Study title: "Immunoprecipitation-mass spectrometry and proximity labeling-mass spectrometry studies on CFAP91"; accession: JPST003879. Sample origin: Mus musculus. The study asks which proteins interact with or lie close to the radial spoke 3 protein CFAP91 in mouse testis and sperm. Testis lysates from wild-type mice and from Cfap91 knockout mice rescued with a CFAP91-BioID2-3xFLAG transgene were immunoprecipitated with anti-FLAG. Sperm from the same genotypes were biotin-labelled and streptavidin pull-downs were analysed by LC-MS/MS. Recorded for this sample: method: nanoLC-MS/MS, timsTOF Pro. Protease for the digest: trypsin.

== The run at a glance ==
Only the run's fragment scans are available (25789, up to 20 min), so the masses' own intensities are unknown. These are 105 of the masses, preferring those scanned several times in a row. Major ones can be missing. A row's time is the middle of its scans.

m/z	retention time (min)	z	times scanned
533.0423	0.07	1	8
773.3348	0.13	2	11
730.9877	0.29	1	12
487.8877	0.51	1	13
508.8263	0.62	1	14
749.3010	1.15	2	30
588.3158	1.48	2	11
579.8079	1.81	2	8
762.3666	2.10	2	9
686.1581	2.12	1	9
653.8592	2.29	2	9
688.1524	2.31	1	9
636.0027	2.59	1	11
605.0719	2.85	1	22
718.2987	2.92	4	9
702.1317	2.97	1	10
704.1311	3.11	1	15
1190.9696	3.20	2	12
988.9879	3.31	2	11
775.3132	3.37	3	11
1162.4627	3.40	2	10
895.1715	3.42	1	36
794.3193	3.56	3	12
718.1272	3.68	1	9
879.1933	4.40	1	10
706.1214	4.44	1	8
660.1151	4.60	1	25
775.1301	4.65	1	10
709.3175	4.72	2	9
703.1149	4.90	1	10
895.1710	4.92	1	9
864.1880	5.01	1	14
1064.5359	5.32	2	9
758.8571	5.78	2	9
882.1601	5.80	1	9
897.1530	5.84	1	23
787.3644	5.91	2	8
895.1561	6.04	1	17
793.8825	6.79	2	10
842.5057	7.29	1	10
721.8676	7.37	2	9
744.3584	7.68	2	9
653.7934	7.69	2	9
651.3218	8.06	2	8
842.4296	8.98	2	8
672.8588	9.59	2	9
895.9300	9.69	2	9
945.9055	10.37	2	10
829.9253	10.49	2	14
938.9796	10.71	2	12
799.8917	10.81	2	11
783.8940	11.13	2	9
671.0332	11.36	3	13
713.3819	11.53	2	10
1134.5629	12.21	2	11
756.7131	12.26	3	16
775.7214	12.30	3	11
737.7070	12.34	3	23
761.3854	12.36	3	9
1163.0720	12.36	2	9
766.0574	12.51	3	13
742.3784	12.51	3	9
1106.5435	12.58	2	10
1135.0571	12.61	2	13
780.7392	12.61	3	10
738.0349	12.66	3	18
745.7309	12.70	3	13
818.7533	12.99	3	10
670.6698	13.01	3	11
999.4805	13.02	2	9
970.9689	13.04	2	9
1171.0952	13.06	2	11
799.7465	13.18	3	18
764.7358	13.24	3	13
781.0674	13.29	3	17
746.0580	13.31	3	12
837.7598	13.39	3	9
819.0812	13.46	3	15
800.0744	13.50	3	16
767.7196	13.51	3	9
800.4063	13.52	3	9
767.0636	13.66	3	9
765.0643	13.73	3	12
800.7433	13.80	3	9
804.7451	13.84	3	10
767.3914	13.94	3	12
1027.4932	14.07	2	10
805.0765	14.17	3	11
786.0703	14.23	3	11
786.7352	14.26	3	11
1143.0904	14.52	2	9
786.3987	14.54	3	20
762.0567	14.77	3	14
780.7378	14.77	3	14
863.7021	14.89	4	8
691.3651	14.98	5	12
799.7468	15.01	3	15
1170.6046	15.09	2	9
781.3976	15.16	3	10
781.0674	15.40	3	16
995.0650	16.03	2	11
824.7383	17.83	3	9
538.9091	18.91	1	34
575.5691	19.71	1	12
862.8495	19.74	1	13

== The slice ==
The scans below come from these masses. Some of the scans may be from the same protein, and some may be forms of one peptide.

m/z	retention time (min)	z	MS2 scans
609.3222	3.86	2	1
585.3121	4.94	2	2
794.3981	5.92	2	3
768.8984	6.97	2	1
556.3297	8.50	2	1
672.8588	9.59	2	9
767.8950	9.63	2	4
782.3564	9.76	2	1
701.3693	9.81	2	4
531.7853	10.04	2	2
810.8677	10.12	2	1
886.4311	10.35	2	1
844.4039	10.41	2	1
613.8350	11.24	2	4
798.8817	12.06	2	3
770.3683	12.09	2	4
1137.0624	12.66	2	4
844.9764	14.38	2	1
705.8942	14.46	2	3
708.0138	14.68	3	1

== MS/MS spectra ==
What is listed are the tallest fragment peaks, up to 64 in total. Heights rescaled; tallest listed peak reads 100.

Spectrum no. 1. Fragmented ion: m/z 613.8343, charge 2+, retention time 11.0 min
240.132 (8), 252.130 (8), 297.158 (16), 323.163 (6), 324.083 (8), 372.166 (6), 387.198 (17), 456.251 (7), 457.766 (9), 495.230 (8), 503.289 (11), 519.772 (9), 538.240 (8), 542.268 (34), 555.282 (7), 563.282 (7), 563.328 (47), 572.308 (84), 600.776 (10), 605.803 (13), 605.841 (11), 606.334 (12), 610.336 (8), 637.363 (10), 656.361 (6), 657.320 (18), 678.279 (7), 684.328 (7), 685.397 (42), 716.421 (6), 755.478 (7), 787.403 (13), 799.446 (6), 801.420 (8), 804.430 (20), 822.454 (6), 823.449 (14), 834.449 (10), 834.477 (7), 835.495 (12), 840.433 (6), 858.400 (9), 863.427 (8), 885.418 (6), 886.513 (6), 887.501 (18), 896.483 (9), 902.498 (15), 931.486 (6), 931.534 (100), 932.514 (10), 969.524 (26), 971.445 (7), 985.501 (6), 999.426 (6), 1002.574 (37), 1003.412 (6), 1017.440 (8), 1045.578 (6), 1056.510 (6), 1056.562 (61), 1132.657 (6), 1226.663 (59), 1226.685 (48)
Assigned peaks: y5 = 572.308; y6 +L = 685.397; y7 +H = 822.454; y8 +F = 969.524; y9 +S = 1056.562; b5 = 542.268; y5-NH3 = 555.282; y9-H2O++ = 519.772; b3-H2O = 240.132; b4-H2O = 387.198; parent = 1226.663; internal-SFH = 372.166
Proposed peptides:
- GISFHLPVNSR 0.99
From: Transmembrane emp24 domain-containing protein 10 (Tmed10, Q9D1D4)

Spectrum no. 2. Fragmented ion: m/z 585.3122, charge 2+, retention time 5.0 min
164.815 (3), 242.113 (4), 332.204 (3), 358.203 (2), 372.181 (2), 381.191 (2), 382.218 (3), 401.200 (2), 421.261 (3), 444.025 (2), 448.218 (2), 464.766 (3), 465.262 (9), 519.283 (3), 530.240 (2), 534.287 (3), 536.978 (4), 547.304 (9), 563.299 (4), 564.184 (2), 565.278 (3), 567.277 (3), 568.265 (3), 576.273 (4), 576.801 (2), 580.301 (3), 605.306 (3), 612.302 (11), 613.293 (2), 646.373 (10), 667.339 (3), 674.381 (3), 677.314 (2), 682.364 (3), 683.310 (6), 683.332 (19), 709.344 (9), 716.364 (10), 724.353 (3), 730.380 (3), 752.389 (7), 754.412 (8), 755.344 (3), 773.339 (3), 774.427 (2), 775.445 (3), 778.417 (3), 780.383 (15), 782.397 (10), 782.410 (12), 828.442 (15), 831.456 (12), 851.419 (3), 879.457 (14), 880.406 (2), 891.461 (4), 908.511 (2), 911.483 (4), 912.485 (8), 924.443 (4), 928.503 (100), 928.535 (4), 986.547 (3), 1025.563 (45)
Assigned peaks: y5 = 547.304; y6 +V = 646.373; y7 +Q = 774.427; y8 +G = 831.456; y9 +P = 928.503; y9++ = 464.766; y10 +P = 1025.563; b2 +[Carbamidomethyl]-SP = 242.113; b7 = 724.353; b9 +EA = 924.443; y9-NH3 = 911.483; b6-H2O = 605.306; parent-NH3++ = 576.801; internal-VTEA = 401.200
Proposed peptides:
- [Carbamidomethyl]-SPPGQVTEAVK 0.80
From: Aldo-keto reductase family 1 member B1 (Akr1b1, P45376), if the peptide is right

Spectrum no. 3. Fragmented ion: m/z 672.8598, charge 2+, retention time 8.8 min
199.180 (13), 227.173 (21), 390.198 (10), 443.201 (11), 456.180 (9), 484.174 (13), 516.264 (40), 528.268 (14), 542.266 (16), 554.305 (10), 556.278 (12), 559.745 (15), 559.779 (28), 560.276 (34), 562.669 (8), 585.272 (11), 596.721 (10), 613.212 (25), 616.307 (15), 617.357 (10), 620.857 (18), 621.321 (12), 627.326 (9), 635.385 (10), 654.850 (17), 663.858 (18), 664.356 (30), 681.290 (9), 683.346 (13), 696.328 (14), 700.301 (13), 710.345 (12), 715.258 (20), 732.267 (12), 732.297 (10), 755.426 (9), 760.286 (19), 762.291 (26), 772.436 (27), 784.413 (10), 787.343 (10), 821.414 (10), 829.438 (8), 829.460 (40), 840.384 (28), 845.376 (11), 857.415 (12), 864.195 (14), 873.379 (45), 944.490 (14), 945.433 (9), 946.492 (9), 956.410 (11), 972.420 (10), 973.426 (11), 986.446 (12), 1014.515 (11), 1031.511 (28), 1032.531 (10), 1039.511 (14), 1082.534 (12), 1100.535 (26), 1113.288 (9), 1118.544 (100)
Assigned peaks: y5 = 635.385; y6 +H = 772.436; y7 +G = 829.460; y8 +D = 944.490; y9 +S = 1031.511; y10 +S = 1118.544; y10++ = 559.779; y11++ +I = 616.307; b2 +LI = 227.173; b5 +SSD = 516.264; b7 +GH = 710.345; b9 +EF = 986.446; y5-H2O = 617.357; y10-H2O = 1100.535; a2 = 199.180; parent-H2O++ = 663.858; parent-NH3++ = 664.356; y10++ M+1 = 560.276
Proposed peptides:
- LISSDGHEFIVK 0.99
From: Elongin-C (Eloc, P83940)

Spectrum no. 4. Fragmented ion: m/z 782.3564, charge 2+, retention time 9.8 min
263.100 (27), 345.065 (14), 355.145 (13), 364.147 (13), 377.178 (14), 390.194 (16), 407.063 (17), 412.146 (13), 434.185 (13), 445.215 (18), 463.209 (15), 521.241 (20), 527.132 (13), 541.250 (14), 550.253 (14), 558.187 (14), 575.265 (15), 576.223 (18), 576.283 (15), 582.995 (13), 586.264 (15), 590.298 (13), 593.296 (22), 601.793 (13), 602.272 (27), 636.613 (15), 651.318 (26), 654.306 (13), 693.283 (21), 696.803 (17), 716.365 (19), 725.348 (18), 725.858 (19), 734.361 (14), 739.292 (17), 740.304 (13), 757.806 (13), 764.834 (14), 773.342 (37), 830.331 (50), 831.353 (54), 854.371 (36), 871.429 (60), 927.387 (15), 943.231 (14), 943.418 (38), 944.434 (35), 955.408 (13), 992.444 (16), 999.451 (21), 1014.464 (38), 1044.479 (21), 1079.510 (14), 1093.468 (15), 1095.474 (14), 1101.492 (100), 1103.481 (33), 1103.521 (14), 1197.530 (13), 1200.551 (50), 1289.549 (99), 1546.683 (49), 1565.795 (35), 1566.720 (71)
Assigned peaks: y3 +DQK = 390.194; y4 +M = 521.241; y6 +GD = 693.283; y7 +H = 830.331; y8 +L = 943.418; y9 +A = 1014.464; y10 +S = 1101.492; y11 +V = 1200.551; y12++ +T = 651.318; b2 +DF = 263.100; b3 +T = 364.147; b5 +VS = 550.253; b7 +AL = 734.361; b8 +H = 871.429; b12 = 1289.549; y8-H2O++ = 463.209; b4-H2O = 445.215; b7-H2O = 716.365; parent-H2O++ = 773.342
Proposed peptides:
- DFTVSALHGDMDQK 0.99
From: Eukaryotic initiation factor 4A-II (Eif4a2, P10630)

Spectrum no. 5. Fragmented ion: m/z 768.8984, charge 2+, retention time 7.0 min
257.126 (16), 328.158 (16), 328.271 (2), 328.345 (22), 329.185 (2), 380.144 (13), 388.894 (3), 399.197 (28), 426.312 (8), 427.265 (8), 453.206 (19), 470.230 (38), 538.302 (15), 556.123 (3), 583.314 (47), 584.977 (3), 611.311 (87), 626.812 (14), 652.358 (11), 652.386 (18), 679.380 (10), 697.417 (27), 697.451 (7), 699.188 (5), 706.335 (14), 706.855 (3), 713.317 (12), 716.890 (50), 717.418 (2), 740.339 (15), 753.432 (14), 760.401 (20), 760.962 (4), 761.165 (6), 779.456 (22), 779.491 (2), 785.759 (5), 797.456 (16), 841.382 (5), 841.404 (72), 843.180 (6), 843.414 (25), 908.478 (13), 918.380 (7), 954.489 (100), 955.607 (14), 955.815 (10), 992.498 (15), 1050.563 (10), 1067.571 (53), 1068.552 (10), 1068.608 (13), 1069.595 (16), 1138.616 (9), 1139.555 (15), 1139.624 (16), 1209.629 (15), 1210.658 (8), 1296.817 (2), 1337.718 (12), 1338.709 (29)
Assigned peaks: y5 = 611.311; y7 +TE = 841.404; y8 +I = 954.489; y9 +I = 1067.571; y10 +A = 1138.616; y11 +A = 1209.629; y13 +GA = 1337.718; b3 +[Carbamidomethyl]-AAG = 257.126; b4 +A = 328.158; b5 +A = 399.197; b6 +A = 470.230; b7 +I = 583.314; b9 +IT = 797.456; y9-NH3 = 1050.563; b9-H2O = 779.456; b10-H2O = 908.478; parent-NH3++ = 760.401
Proposed peptides:
- [Carbamidomethyl]-AAGAAAIITEPEHTK 0.65
From: Protein RCC2 (Rcc2, Q8BK67), if the peptide is right

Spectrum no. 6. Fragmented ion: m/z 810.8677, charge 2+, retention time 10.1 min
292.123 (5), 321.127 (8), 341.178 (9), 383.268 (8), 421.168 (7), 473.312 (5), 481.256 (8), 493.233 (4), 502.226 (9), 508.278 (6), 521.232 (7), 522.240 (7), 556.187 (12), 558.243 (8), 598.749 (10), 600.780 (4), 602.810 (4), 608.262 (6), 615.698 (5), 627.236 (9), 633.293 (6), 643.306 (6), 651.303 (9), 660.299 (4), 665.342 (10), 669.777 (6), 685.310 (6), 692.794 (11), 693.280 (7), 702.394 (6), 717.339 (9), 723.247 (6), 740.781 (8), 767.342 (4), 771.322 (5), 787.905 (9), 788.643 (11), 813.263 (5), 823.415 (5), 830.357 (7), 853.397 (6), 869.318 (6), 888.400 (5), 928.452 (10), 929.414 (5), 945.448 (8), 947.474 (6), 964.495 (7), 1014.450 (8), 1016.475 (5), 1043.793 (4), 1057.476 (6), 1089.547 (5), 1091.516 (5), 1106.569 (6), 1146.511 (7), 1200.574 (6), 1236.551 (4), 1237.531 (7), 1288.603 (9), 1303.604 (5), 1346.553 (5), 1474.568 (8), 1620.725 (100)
Against scan 4, the neutral mass is about 57.02 Da heavier. The peaks in common include that scan's y4, y6, y9 and y12++. Shifted by that mass: that scan's b3 to 421.168, b8 to 928.452, b12 to 1346.553.
Assigned peaks: y4 = 521.232; y6 +GD = 693.280; y9 +ALH = 1014.450; y11++ +VS = 600.780; y12++ +T = 651.303; b3 +[Carbamidomethyl]-DFT = 421.168; b8 = 928.452; b9++ +G = 493.233; b12 +DMD = 1346.553; b4-H2O = 502.226; b6-H2O = 660.299; a2 = 292.123
Proposed peptides:
- [Carbamidomethyl]-DFTVSALHGDMDQK 0.55
- D[Carbamidomethyl]FTVSALHGDMDQK 0.15
From: Eukaryotic initiation factor 4A-II (Eif4a2, P10630), if the peptide is right

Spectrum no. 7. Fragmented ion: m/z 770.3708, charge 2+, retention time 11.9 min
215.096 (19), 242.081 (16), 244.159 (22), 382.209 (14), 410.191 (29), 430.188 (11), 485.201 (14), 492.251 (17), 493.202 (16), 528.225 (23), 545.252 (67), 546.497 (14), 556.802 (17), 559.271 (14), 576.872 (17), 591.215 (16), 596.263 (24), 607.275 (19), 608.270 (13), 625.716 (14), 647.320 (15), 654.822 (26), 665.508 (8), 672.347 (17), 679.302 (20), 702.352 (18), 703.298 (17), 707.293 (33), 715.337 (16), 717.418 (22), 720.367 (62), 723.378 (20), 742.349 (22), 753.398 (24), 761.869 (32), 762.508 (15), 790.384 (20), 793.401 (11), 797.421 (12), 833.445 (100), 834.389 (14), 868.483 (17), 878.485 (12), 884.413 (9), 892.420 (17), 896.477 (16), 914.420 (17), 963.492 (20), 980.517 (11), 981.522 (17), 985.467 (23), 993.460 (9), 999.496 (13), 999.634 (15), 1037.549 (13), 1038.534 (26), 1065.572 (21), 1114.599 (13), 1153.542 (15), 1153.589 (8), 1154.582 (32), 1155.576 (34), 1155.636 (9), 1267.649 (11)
Assigned peaks: y4 = 492.251; y5 +D = 607.275; y6 +I = 720.367; y7 +L = 833.445; y8 +F = 980.517; y9 +G = 1037.549; b7 = 707.293; y6-H2O = 702.352; y8-NH3 = 963.492; y12-NH3++ = 654.822; b5-H2O = 485.201; a7 = 679.302; parent-NH3++ = 761.869
Proposed peptides:
- VDSSNGFLIDGYPR 0.90
From: Adenylate kinase isoenzyme 1 (Ak1, Q9R0Y5)

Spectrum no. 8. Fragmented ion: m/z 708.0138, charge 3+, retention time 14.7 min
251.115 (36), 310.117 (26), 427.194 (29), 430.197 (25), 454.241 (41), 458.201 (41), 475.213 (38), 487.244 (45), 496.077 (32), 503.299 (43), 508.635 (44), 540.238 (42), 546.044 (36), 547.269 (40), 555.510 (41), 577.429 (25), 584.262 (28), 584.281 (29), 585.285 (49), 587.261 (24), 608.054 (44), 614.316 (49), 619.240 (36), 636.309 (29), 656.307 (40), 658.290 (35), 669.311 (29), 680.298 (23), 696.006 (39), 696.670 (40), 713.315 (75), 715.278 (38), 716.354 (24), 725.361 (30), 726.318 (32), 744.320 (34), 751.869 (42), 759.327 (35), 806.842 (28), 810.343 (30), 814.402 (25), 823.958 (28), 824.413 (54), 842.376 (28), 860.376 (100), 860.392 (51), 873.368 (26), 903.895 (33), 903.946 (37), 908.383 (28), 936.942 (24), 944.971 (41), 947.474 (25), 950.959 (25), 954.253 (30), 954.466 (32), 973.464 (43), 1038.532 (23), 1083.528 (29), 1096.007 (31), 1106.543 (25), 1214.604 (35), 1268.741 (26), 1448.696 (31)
Assigned peaks: y5 = 584.281; y6 +E = 713.315; y7 +F = 860.392; y8 +L = 973.464; y8++ = 487.244; y10 +LQ = 1214.604; y12 +SF = 1448.696; y14++ +QA = 824.413; y17+++ +TGT = 636.309; b5 = 475.213; y7-H2O = 842.376; y9-H2O = 1083.528; y12-NH3++ = 716.354; y13-NH3++ = 751.869; y17-H2O++ = 944.971; b7-H2O = 656.307; b8-NH3 = 744.320
Proposed peptides:
- [Carbamidomethyl]-GTTGTQASFLQLFEGDHQK 0.35
From: Adenylosuccinate lyase (Adsl, P54822), if the peptide is right

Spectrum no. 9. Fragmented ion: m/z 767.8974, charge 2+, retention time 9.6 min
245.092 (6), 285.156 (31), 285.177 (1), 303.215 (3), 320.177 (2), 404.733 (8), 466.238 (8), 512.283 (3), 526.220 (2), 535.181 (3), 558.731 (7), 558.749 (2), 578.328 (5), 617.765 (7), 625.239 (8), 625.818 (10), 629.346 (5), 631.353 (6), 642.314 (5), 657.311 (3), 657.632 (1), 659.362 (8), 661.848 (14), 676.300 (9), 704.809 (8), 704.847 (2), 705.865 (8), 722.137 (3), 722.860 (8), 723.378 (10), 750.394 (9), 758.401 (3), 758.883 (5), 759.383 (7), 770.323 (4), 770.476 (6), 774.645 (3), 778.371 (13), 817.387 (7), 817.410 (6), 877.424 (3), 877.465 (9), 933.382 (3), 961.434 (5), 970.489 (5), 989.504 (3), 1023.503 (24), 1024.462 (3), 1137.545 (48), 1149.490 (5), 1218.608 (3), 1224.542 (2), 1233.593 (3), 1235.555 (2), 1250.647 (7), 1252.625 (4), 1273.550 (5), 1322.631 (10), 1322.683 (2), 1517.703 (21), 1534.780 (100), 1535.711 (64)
Assigned peaks: y2 +KR = 303.215; y8 = 1023.503; y9 +N = 1137.545; y10 +I = 1250.647; y10++ = 625.818; b3 +[Carbamidomethyl]-GVA = 285.156; b5 +IN = 512.283; b6 +F = 659.362; y10-NH3 = 1233.593; b6-NH3 = 642.314; b9-H2O = 970.489; a6 = 631.353; parent-H2O++ = 758.883; parent-NH3++ = 759.383; parent = 1534.780
Proposed peptides:
- [Carbamidomethyl]-GVAINFVTEEDKR 0.25
From: Eukaryotic initiation factor 4A-II (Eif4a2, P10630), if the peptide is right

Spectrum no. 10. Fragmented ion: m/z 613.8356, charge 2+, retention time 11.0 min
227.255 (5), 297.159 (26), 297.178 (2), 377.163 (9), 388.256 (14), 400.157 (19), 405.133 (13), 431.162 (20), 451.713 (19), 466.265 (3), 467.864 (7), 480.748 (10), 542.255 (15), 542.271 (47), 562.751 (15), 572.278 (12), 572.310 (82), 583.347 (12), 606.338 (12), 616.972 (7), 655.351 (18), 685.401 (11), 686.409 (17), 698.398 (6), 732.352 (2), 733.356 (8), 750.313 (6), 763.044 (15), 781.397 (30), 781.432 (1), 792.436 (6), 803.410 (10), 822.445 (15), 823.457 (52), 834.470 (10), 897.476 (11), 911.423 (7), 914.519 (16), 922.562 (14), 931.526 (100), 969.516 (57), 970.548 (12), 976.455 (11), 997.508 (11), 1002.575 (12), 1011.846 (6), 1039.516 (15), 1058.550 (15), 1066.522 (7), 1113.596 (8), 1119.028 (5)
Same precursor as scan 1 and at about the same time. Shared peaks include scan 1's b5, y5, y6, y7 and y8.
Assigned peaks: y5 = 572.310; y6 +L = 685.401; y7 +H = 822.445; y8 +F = 969.516; b5 = 542.271; b6 +L = 655.351; y9-NH3 = 1039.516
Proposed peptides:
- GISFHLPVNSR 0.75
From: Transmembrane emp24 domain-containing protein 10 (Tmed10, Q9D1D4), if the peptide is right

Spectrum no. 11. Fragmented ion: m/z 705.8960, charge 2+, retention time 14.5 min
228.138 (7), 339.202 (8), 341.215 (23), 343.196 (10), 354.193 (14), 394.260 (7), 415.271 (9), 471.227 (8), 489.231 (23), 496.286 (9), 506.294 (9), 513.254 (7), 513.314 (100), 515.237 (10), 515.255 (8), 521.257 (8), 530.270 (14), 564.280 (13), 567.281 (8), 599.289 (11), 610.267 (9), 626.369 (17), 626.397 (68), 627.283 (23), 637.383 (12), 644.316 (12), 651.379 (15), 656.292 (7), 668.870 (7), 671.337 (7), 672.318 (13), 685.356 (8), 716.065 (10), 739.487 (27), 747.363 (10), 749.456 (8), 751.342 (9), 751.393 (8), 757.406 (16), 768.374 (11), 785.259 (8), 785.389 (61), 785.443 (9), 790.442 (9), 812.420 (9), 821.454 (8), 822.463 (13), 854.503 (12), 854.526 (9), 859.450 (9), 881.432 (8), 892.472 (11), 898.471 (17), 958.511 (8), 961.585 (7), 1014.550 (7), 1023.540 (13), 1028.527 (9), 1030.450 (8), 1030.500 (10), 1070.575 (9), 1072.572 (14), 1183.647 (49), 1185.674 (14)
Assigned peaks: y4 = 513.314; y5 +I = 626.397; y6 +I = 739.487; y9 +GC[Carbamidomethyl]N = 1070.575; y10 +L = 1183.647; b2 +[Carbamidomethyl]-GL = 228.138; b3 +L = 341.215; b6 +GC[Carbamidomethyl]N = 672.318; b7 +I = 785.389; b8 +I = 898.471; y4-NH3 = 496.286; b7-NH3 = 768.374; a6 = 644.316; a7 = 757.406; internal-PLQ = 339.202
Proposed peptides:
- [Carbamidomethyl]-GLLGC[Carbamidomethyl]NIIPLQR 0.40
From: 26S proteasome non-ATPase regulatory subunit 9 (Psmd9, Q9CR00), if the peptide is right

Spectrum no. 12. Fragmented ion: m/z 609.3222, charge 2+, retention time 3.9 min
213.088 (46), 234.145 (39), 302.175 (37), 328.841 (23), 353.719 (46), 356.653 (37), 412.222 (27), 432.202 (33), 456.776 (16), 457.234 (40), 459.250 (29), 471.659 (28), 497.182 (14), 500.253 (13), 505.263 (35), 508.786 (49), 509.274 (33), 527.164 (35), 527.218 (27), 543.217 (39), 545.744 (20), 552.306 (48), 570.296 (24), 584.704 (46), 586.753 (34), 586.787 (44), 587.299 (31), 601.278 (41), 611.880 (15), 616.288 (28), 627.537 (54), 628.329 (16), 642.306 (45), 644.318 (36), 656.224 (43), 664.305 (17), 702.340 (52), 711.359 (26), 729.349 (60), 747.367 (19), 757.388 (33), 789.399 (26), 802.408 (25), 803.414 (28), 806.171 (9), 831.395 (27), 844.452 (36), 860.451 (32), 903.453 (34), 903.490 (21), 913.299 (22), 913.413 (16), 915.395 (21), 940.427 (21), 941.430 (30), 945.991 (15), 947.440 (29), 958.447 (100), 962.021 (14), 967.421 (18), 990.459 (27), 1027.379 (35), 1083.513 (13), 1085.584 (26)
Assigned peaks: -
Proposed peptides: not identified

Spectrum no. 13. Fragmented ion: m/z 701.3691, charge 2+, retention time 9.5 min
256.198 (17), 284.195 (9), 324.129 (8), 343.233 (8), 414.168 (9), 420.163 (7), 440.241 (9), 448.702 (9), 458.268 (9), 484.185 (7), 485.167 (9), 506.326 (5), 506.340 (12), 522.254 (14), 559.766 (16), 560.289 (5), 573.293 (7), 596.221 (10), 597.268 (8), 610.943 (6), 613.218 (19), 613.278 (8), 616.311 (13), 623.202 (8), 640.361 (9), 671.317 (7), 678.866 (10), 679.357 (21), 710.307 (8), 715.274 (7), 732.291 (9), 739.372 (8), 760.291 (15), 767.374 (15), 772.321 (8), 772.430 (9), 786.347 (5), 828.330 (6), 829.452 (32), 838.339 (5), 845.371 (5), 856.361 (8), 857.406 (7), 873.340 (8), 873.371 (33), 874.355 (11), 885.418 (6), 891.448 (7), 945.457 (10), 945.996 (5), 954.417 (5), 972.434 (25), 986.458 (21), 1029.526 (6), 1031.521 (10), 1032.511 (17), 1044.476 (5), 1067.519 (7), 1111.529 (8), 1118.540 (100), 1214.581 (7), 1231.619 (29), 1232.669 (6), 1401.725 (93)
Compared with scan 3, this peptide measures about 57.02 Da heavier. Shared peaks include that scan's y6, y7, y9, y10, y10++ and y11++. Shifted by that mass: scan 3's b2 to 284.195, b5 to 573.293, b7 to 767.374.
Assigned peaks: y4 = 506.340; y6 +HE = 772.430; y7 +G = 829.452; y9 +SD = 1031.521; y10 +S = 1118.540; y10++ = 559.766; y11 +I = 1231.619; y11++ = 616.311; b2 +[Carbamidomethyl]-LI = 284.195; b4 +SS = 458.268; b5 +D = 573.293; b7 +GH = 767.374; b8++ +E = 448.702; y11-NH3 = 1214.581; b4-H2O = 440.241; a2 = 256.198; a3 = 343.233; a7 = 739.372; parent = 1401.725; internal-GHE = 324.129
Proposed peptides:
- [Carbamidomethyl]-LISSDGHEFIVK 0.85
From: Elongin-C (Eloc, P83940)

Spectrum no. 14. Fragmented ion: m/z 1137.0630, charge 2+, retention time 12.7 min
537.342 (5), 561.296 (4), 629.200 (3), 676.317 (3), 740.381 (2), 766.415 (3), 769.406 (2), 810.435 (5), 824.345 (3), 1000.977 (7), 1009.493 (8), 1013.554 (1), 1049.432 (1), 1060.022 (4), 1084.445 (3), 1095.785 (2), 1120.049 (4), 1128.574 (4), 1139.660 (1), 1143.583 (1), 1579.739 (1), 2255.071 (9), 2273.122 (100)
Assigned peaks: -
Proposed peptides: no confident match

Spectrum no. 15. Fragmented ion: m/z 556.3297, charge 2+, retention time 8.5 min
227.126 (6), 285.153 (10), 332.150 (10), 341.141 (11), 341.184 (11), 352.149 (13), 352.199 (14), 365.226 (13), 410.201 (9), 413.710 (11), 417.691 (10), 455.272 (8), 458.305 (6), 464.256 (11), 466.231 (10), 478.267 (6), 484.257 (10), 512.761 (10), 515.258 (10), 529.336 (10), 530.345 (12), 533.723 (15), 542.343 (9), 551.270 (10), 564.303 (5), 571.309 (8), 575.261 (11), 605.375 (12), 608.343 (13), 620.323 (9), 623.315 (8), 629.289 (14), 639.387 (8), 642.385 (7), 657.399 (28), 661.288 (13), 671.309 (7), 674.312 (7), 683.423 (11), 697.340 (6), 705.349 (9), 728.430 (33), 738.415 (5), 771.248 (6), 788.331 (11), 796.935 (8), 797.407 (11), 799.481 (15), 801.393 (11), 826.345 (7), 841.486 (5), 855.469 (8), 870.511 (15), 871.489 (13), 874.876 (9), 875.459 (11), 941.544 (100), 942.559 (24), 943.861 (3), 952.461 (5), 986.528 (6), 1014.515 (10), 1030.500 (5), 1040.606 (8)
Assigned peaks: y4 = 458.305; y5 +A = 529.336; y6 +Q = 657.399; y7 +A = 728.430; y8 +A = 799.481; y9 +A = 870.511; y10 +A = 941.544; y11 +V = 1040.606; internal-AAAA = 285.153
Proposed peptides:
- AVAAAAQAGLLR 0.99
From: Secretory carrier-associated membrane protein 2 (Scamp2, Q9ERN0)

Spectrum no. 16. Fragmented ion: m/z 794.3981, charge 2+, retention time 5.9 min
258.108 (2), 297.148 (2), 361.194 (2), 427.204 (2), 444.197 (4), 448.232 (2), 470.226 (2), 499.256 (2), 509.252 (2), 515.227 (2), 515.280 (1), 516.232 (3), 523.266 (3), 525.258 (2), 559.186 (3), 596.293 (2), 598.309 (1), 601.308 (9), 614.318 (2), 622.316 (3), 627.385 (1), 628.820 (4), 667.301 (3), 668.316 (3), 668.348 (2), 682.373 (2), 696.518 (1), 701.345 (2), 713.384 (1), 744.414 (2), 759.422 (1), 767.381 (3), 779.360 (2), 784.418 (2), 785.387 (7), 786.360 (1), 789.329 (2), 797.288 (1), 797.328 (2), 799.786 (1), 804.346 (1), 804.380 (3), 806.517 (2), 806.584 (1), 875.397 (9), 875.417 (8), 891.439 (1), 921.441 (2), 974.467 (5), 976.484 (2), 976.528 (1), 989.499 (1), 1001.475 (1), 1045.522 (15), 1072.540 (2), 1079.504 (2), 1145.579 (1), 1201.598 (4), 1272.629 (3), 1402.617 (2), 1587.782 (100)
Assigned peaks: y4 = 509.252; y7 +HGT = 804.380; y8 +A = 875.417; y9 +V = 974.467; y10 +A = 1045.522; y10++ = 523.266; y12 +GV = 1201.598; y12++ = 601.308; y13 +A = 1272.629; y14++ +E = 701.345; b7 = 614.318; b8 +V = 713.384; b9 +A = 784.418; y7-H2O = 786.360; b6-H2O = 525.258; b7-H2O = 596.293; parent-H2O++ = 785.387; parent = 1587.782; internal-EAG = 258.108
Proposed peptides:
- SVEAGVAVAHGTYGNR 0.99
From: D-aminoacyl-tRNA deacylase 2 (Dtd2, Q8BHA3)

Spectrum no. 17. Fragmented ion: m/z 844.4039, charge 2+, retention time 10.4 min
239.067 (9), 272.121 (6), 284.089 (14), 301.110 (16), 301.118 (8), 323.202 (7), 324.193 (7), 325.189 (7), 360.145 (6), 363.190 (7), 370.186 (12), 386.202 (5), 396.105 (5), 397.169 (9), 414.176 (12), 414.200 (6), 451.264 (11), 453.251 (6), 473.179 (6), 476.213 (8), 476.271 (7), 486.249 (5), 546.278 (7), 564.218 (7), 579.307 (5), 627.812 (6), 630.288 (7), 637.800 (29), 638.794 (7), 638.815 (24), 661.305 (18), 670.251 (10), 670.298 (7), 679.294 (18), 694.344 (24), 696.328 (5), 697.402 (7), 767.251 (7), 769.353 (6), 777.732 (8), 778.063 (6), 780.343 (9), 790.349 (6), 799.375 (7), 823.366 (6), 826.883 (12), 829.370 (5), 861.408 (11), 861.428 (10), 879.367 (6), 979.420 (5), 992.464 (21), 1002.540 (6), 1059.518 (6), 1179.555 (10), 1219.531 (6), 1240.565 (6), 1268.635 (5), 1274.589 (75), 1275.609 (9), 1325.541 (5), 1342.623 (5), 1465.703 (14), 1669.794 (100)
Assigned peaks: y3 +TDK = 363.190; y4 +I = 476.271; y8 = 861.428; y9 +M = 992.464; y12 +PNA = 1274.589; y12++ = 637.800; y13++ +L = 694.344; b2 +[Carbamidomethyl]-QD = 301.118; b3 +L = 414.200; b6 +PNA = 696.328; b2-NH3 = 284.089; b3-NH3 = 397.169; b6-NH3 = 679.294; a3 = 386.202; internal-AAE = 272.121; internal-LPN = 325.189; internal-PNAM = 414.176
Proposed peptides:
- [Carbamidomethyl]-QDLPNAMNAAEITDK 0.25
- QD[Carbamidomethyl]LPNAMNAAEITDK 0.10
From: ADP-ribosylation factor 1 (Arf1, P84078) (or a close relative), if the peptide is right

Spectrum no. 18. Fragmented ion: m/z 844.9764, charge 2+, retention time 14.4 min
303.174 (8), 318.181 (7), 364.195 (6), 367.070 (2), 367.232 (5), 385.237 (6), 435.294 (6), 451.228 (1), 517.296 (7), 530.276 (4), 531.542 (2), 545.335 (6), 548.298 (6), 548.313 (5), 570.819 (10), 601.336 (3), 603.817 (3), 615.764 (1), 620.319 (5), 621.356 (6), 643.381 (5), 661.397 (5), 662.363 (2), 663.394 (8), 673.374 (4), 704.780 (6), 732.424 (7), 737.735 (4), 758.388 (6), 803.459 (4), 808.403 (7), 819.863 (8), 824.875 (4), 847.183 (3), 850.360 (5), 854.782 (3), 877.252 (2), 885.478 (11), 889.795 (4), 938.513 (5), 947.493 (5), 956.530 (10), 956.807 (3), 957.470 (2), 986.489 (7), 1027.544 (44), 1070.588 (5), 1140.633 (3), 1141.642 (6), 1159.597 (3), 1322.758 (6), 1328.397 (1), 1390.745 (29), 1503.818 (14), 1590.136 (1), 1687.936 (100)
Assigned peaks: y7 = 885.478; y8 +A = 956.530; y9 +A = 1027.544; y10 +L = 1140.633; y10++ = 570.819; y12 +SY = 1390.745; y13 +L = 1503.818; b4 = 385.237; b5 +Y = 548.313; b6 +L = 661.397; b7 +A = 732.424; b8 +A = 803.459; b4-H2O = 367.232; b6-H2O = 643.381; parent = 1687.936; y10 M+1 = 1141.642
Proposed peptides:
- AILSYLAAKYNLYGK at M+1 0.99
From: Glutathione S-transferase A4 (Gsta4, P24472)

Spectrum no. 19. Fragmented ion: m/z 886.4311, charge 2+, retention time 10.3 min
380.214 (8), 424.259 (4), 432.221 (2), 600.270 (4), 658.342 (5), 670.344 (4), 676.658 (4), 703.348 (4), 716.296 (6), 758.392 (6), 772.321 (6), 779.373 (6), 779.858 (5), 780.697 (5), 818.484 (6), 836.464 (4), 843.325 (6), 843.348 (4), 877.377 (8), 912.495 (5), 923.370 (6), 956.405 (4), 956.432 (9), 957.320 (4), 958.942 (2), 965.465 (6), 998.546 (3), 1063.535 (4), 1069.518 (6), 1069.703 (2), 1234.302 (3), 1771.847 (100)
Assigned peaks: y4 = 600.270; y6 +GD = 772.321; y7 +A = 843.348; y8 +L = 956.432; y9 +I = 1069.518; y13++ = 779.373; b6 = 703.348; b8-NH3 = 912.495
Proposed peptides:
- TLQSIC[Carbamidomethyl]ILAGDHC[Carbamidomethyl]QR 0.90
From: B-TFIID TATA-box binding protein associated factor 1 (Btaf1, E9QAE3)

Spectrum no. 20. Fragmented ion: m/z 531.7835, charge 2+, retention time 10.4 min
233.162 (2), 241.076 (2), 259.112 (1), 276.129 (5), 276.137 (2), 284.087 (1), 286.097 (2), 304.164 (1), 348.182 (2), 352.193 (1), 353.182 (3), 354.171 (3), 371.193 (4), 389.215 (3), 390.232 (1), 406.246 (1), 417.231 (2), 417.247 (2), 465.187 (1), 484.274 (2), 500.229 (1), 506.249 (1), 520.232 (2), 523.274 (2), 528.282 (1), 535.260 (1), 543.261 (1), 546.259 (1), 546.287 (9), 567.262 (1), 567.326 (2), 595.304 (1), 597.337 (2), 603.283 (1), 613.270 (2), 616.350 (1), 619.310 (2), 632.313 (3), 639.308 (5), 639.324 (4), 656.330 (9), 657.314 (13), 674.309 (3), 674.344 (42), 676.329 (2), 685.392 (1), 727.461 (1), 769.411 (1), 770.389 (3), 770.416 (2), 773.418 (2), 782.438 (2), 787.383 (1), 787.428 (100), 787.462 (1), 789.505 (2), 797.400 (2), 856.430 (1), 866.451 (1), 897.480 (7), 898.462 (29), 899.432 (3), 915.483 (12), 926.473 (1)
Assigned peaks: y2 +ER = 304.164; y3 +L = 417.247; y4 +E = 546.287; y5 +Q = 674.344; y6 +L = 787.428; y7 +Q = 915.483; b2 +FQ = 276.137; b3 +L = 389.215; y4-H2O = 528.282; y5-H2O = 656.330; y5-NH3 = 657.314; y6-H2O = 769.411; y6-NH3 = 770.416; y7-H2O = 897.480; y7-NH3 = 898.462; b2-NH3 = 259.112; parent-NH3++ = 523.274; internal-LQE-H2O = 353.182; internal-LQE = 371.193; internal-LQEL = 484.274
Proposed peptides:
- FQLQELER 0.99
From: Reproductive homeobox 8 (Rhox8, Q6VSS7)

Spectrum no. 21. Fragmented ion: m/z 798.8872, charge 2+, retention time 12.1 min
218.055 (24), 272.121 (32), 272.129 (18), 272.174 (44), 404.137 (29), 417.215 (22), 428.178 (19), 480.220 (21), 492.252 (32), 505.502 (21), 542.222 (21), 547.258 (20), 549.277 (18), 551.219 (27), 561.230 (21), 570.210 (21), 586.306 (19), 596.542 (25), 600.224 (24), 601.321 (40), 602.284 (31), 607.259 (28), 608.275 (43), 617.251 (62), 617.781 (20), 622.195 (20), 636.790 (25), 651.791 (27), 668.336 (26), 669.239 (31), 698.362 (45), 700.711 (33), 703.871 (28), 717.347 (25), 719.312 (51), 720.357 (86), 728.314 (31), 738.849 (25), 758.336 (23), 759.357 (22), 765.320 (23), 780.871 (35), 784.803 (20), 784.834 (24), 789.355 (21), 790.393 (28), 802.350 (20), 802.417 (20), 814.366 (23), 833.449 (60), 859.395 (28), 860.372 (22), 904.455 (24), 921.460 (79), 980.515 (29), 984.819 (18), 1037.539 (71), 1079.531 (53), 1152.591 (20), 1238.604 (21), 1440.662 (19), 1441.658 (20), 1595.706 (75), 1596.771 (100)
Against scan 7, this peptide measures about 57.03 Da heavier. Recurring here: scan 7's y4, y6, y7, y8 and y9.
Assigned peaks: y2 +PR = 272.174; y4 +GY = 492.252; y6 +ID = 720.357; y7 +L = 833.449; y8 +F = 980.515; y9 +G = 1037.539; y11 +SN = 1238.604; y13 +DS = 1440.662; b2 +[Carbamidomethyl]-VD = 272.121; b6 = 617.251; b4-H2O = 428.178; b5-H2O = 542.222; b6-NH3 = 600.224; b8-H2O = 859.395; b8-NH3 = 860.372; internal-DSSN = 404.137; y13 M+1 = 1441.658
Proposed peptides:
- [Carbamidomethyl]-VDSSNGFLIDGYPR 0.80
From: Adenylate kinase isoenzyme 1 (Ak1, Q9R0Y5), if the peptide is right

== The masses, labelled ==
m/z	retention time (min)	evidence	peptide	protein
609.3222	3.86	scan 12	unknown	-
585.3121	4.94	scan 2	[Carbamidomethyl]-SPPGQVTEAVK (uncertain)	Akr1b1, if the peptide is right
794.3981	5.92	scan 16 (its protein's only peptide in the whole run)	SVEAGVAVAHGTYGNR	Dtd2 (rests on one peptide)
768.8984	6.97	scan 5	[Carbamidomethyl]-AAGAAAIITEPEHTK (uncertain)	Rcc2, if the peptide is right
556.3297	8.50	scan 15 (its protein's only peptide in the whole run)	AVAAAAQAGLLR	Scamp2 (rests on one peptide)
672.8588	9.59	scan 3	LISSDGHEFIVK	Eloc
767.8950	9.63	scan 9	[Carbamidomethyl]-GVAINFVTEEDKR (only a guess)	Eif4a2, if the peptide is right
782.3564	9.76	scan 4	DFTVSALHGDMDQK	Eif4a2
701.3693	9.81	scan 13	[Carbamidomethyl]-LISSDGHEFIVK	Eloc
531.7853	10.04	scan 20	FQLQELER	Rhox8
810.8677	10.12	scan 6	[Carbamidomethyl]-DFTVSALHGDMDQK (uncertain)	Eif4a2, if the peptide is right
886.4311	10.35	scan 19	TLQSIC[Carbamidomethyl]ILAGDHC[Carbamidomethyl]QR	Btaf1
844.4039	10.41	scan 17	[Carbamidomethyl]-QDLPNAMNAAEITDK (only a guess)	Arf1 (or a close relative), if the peptide is right
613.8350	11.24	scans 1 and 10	GISFHLPVNSR	Tmed10
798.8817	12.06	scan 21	[Carbamidomethyl]-VDSSNGFLIDGYPR (uncertain)	Ak1, if the peptide is right
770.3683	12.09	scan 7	VDSSNGFLIDGYPR	Ak1
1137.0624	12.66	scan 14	unknown	-
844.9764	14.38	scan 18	AILSYLAAKYNLYGK at M+1	Gsta4
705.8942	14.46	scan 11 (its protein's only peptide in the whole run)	[Carbamidomethyl]-GLLGC[Carbamidomethyl]NIIPLQR (only a guess)	Psmd9, if the peptide is right (rests on one peptide)
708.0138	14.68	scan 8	[Carbamidomethyl]-GTTGTQASFLQLFEGDHQK (only a guess)	Adsl, if the peptide is right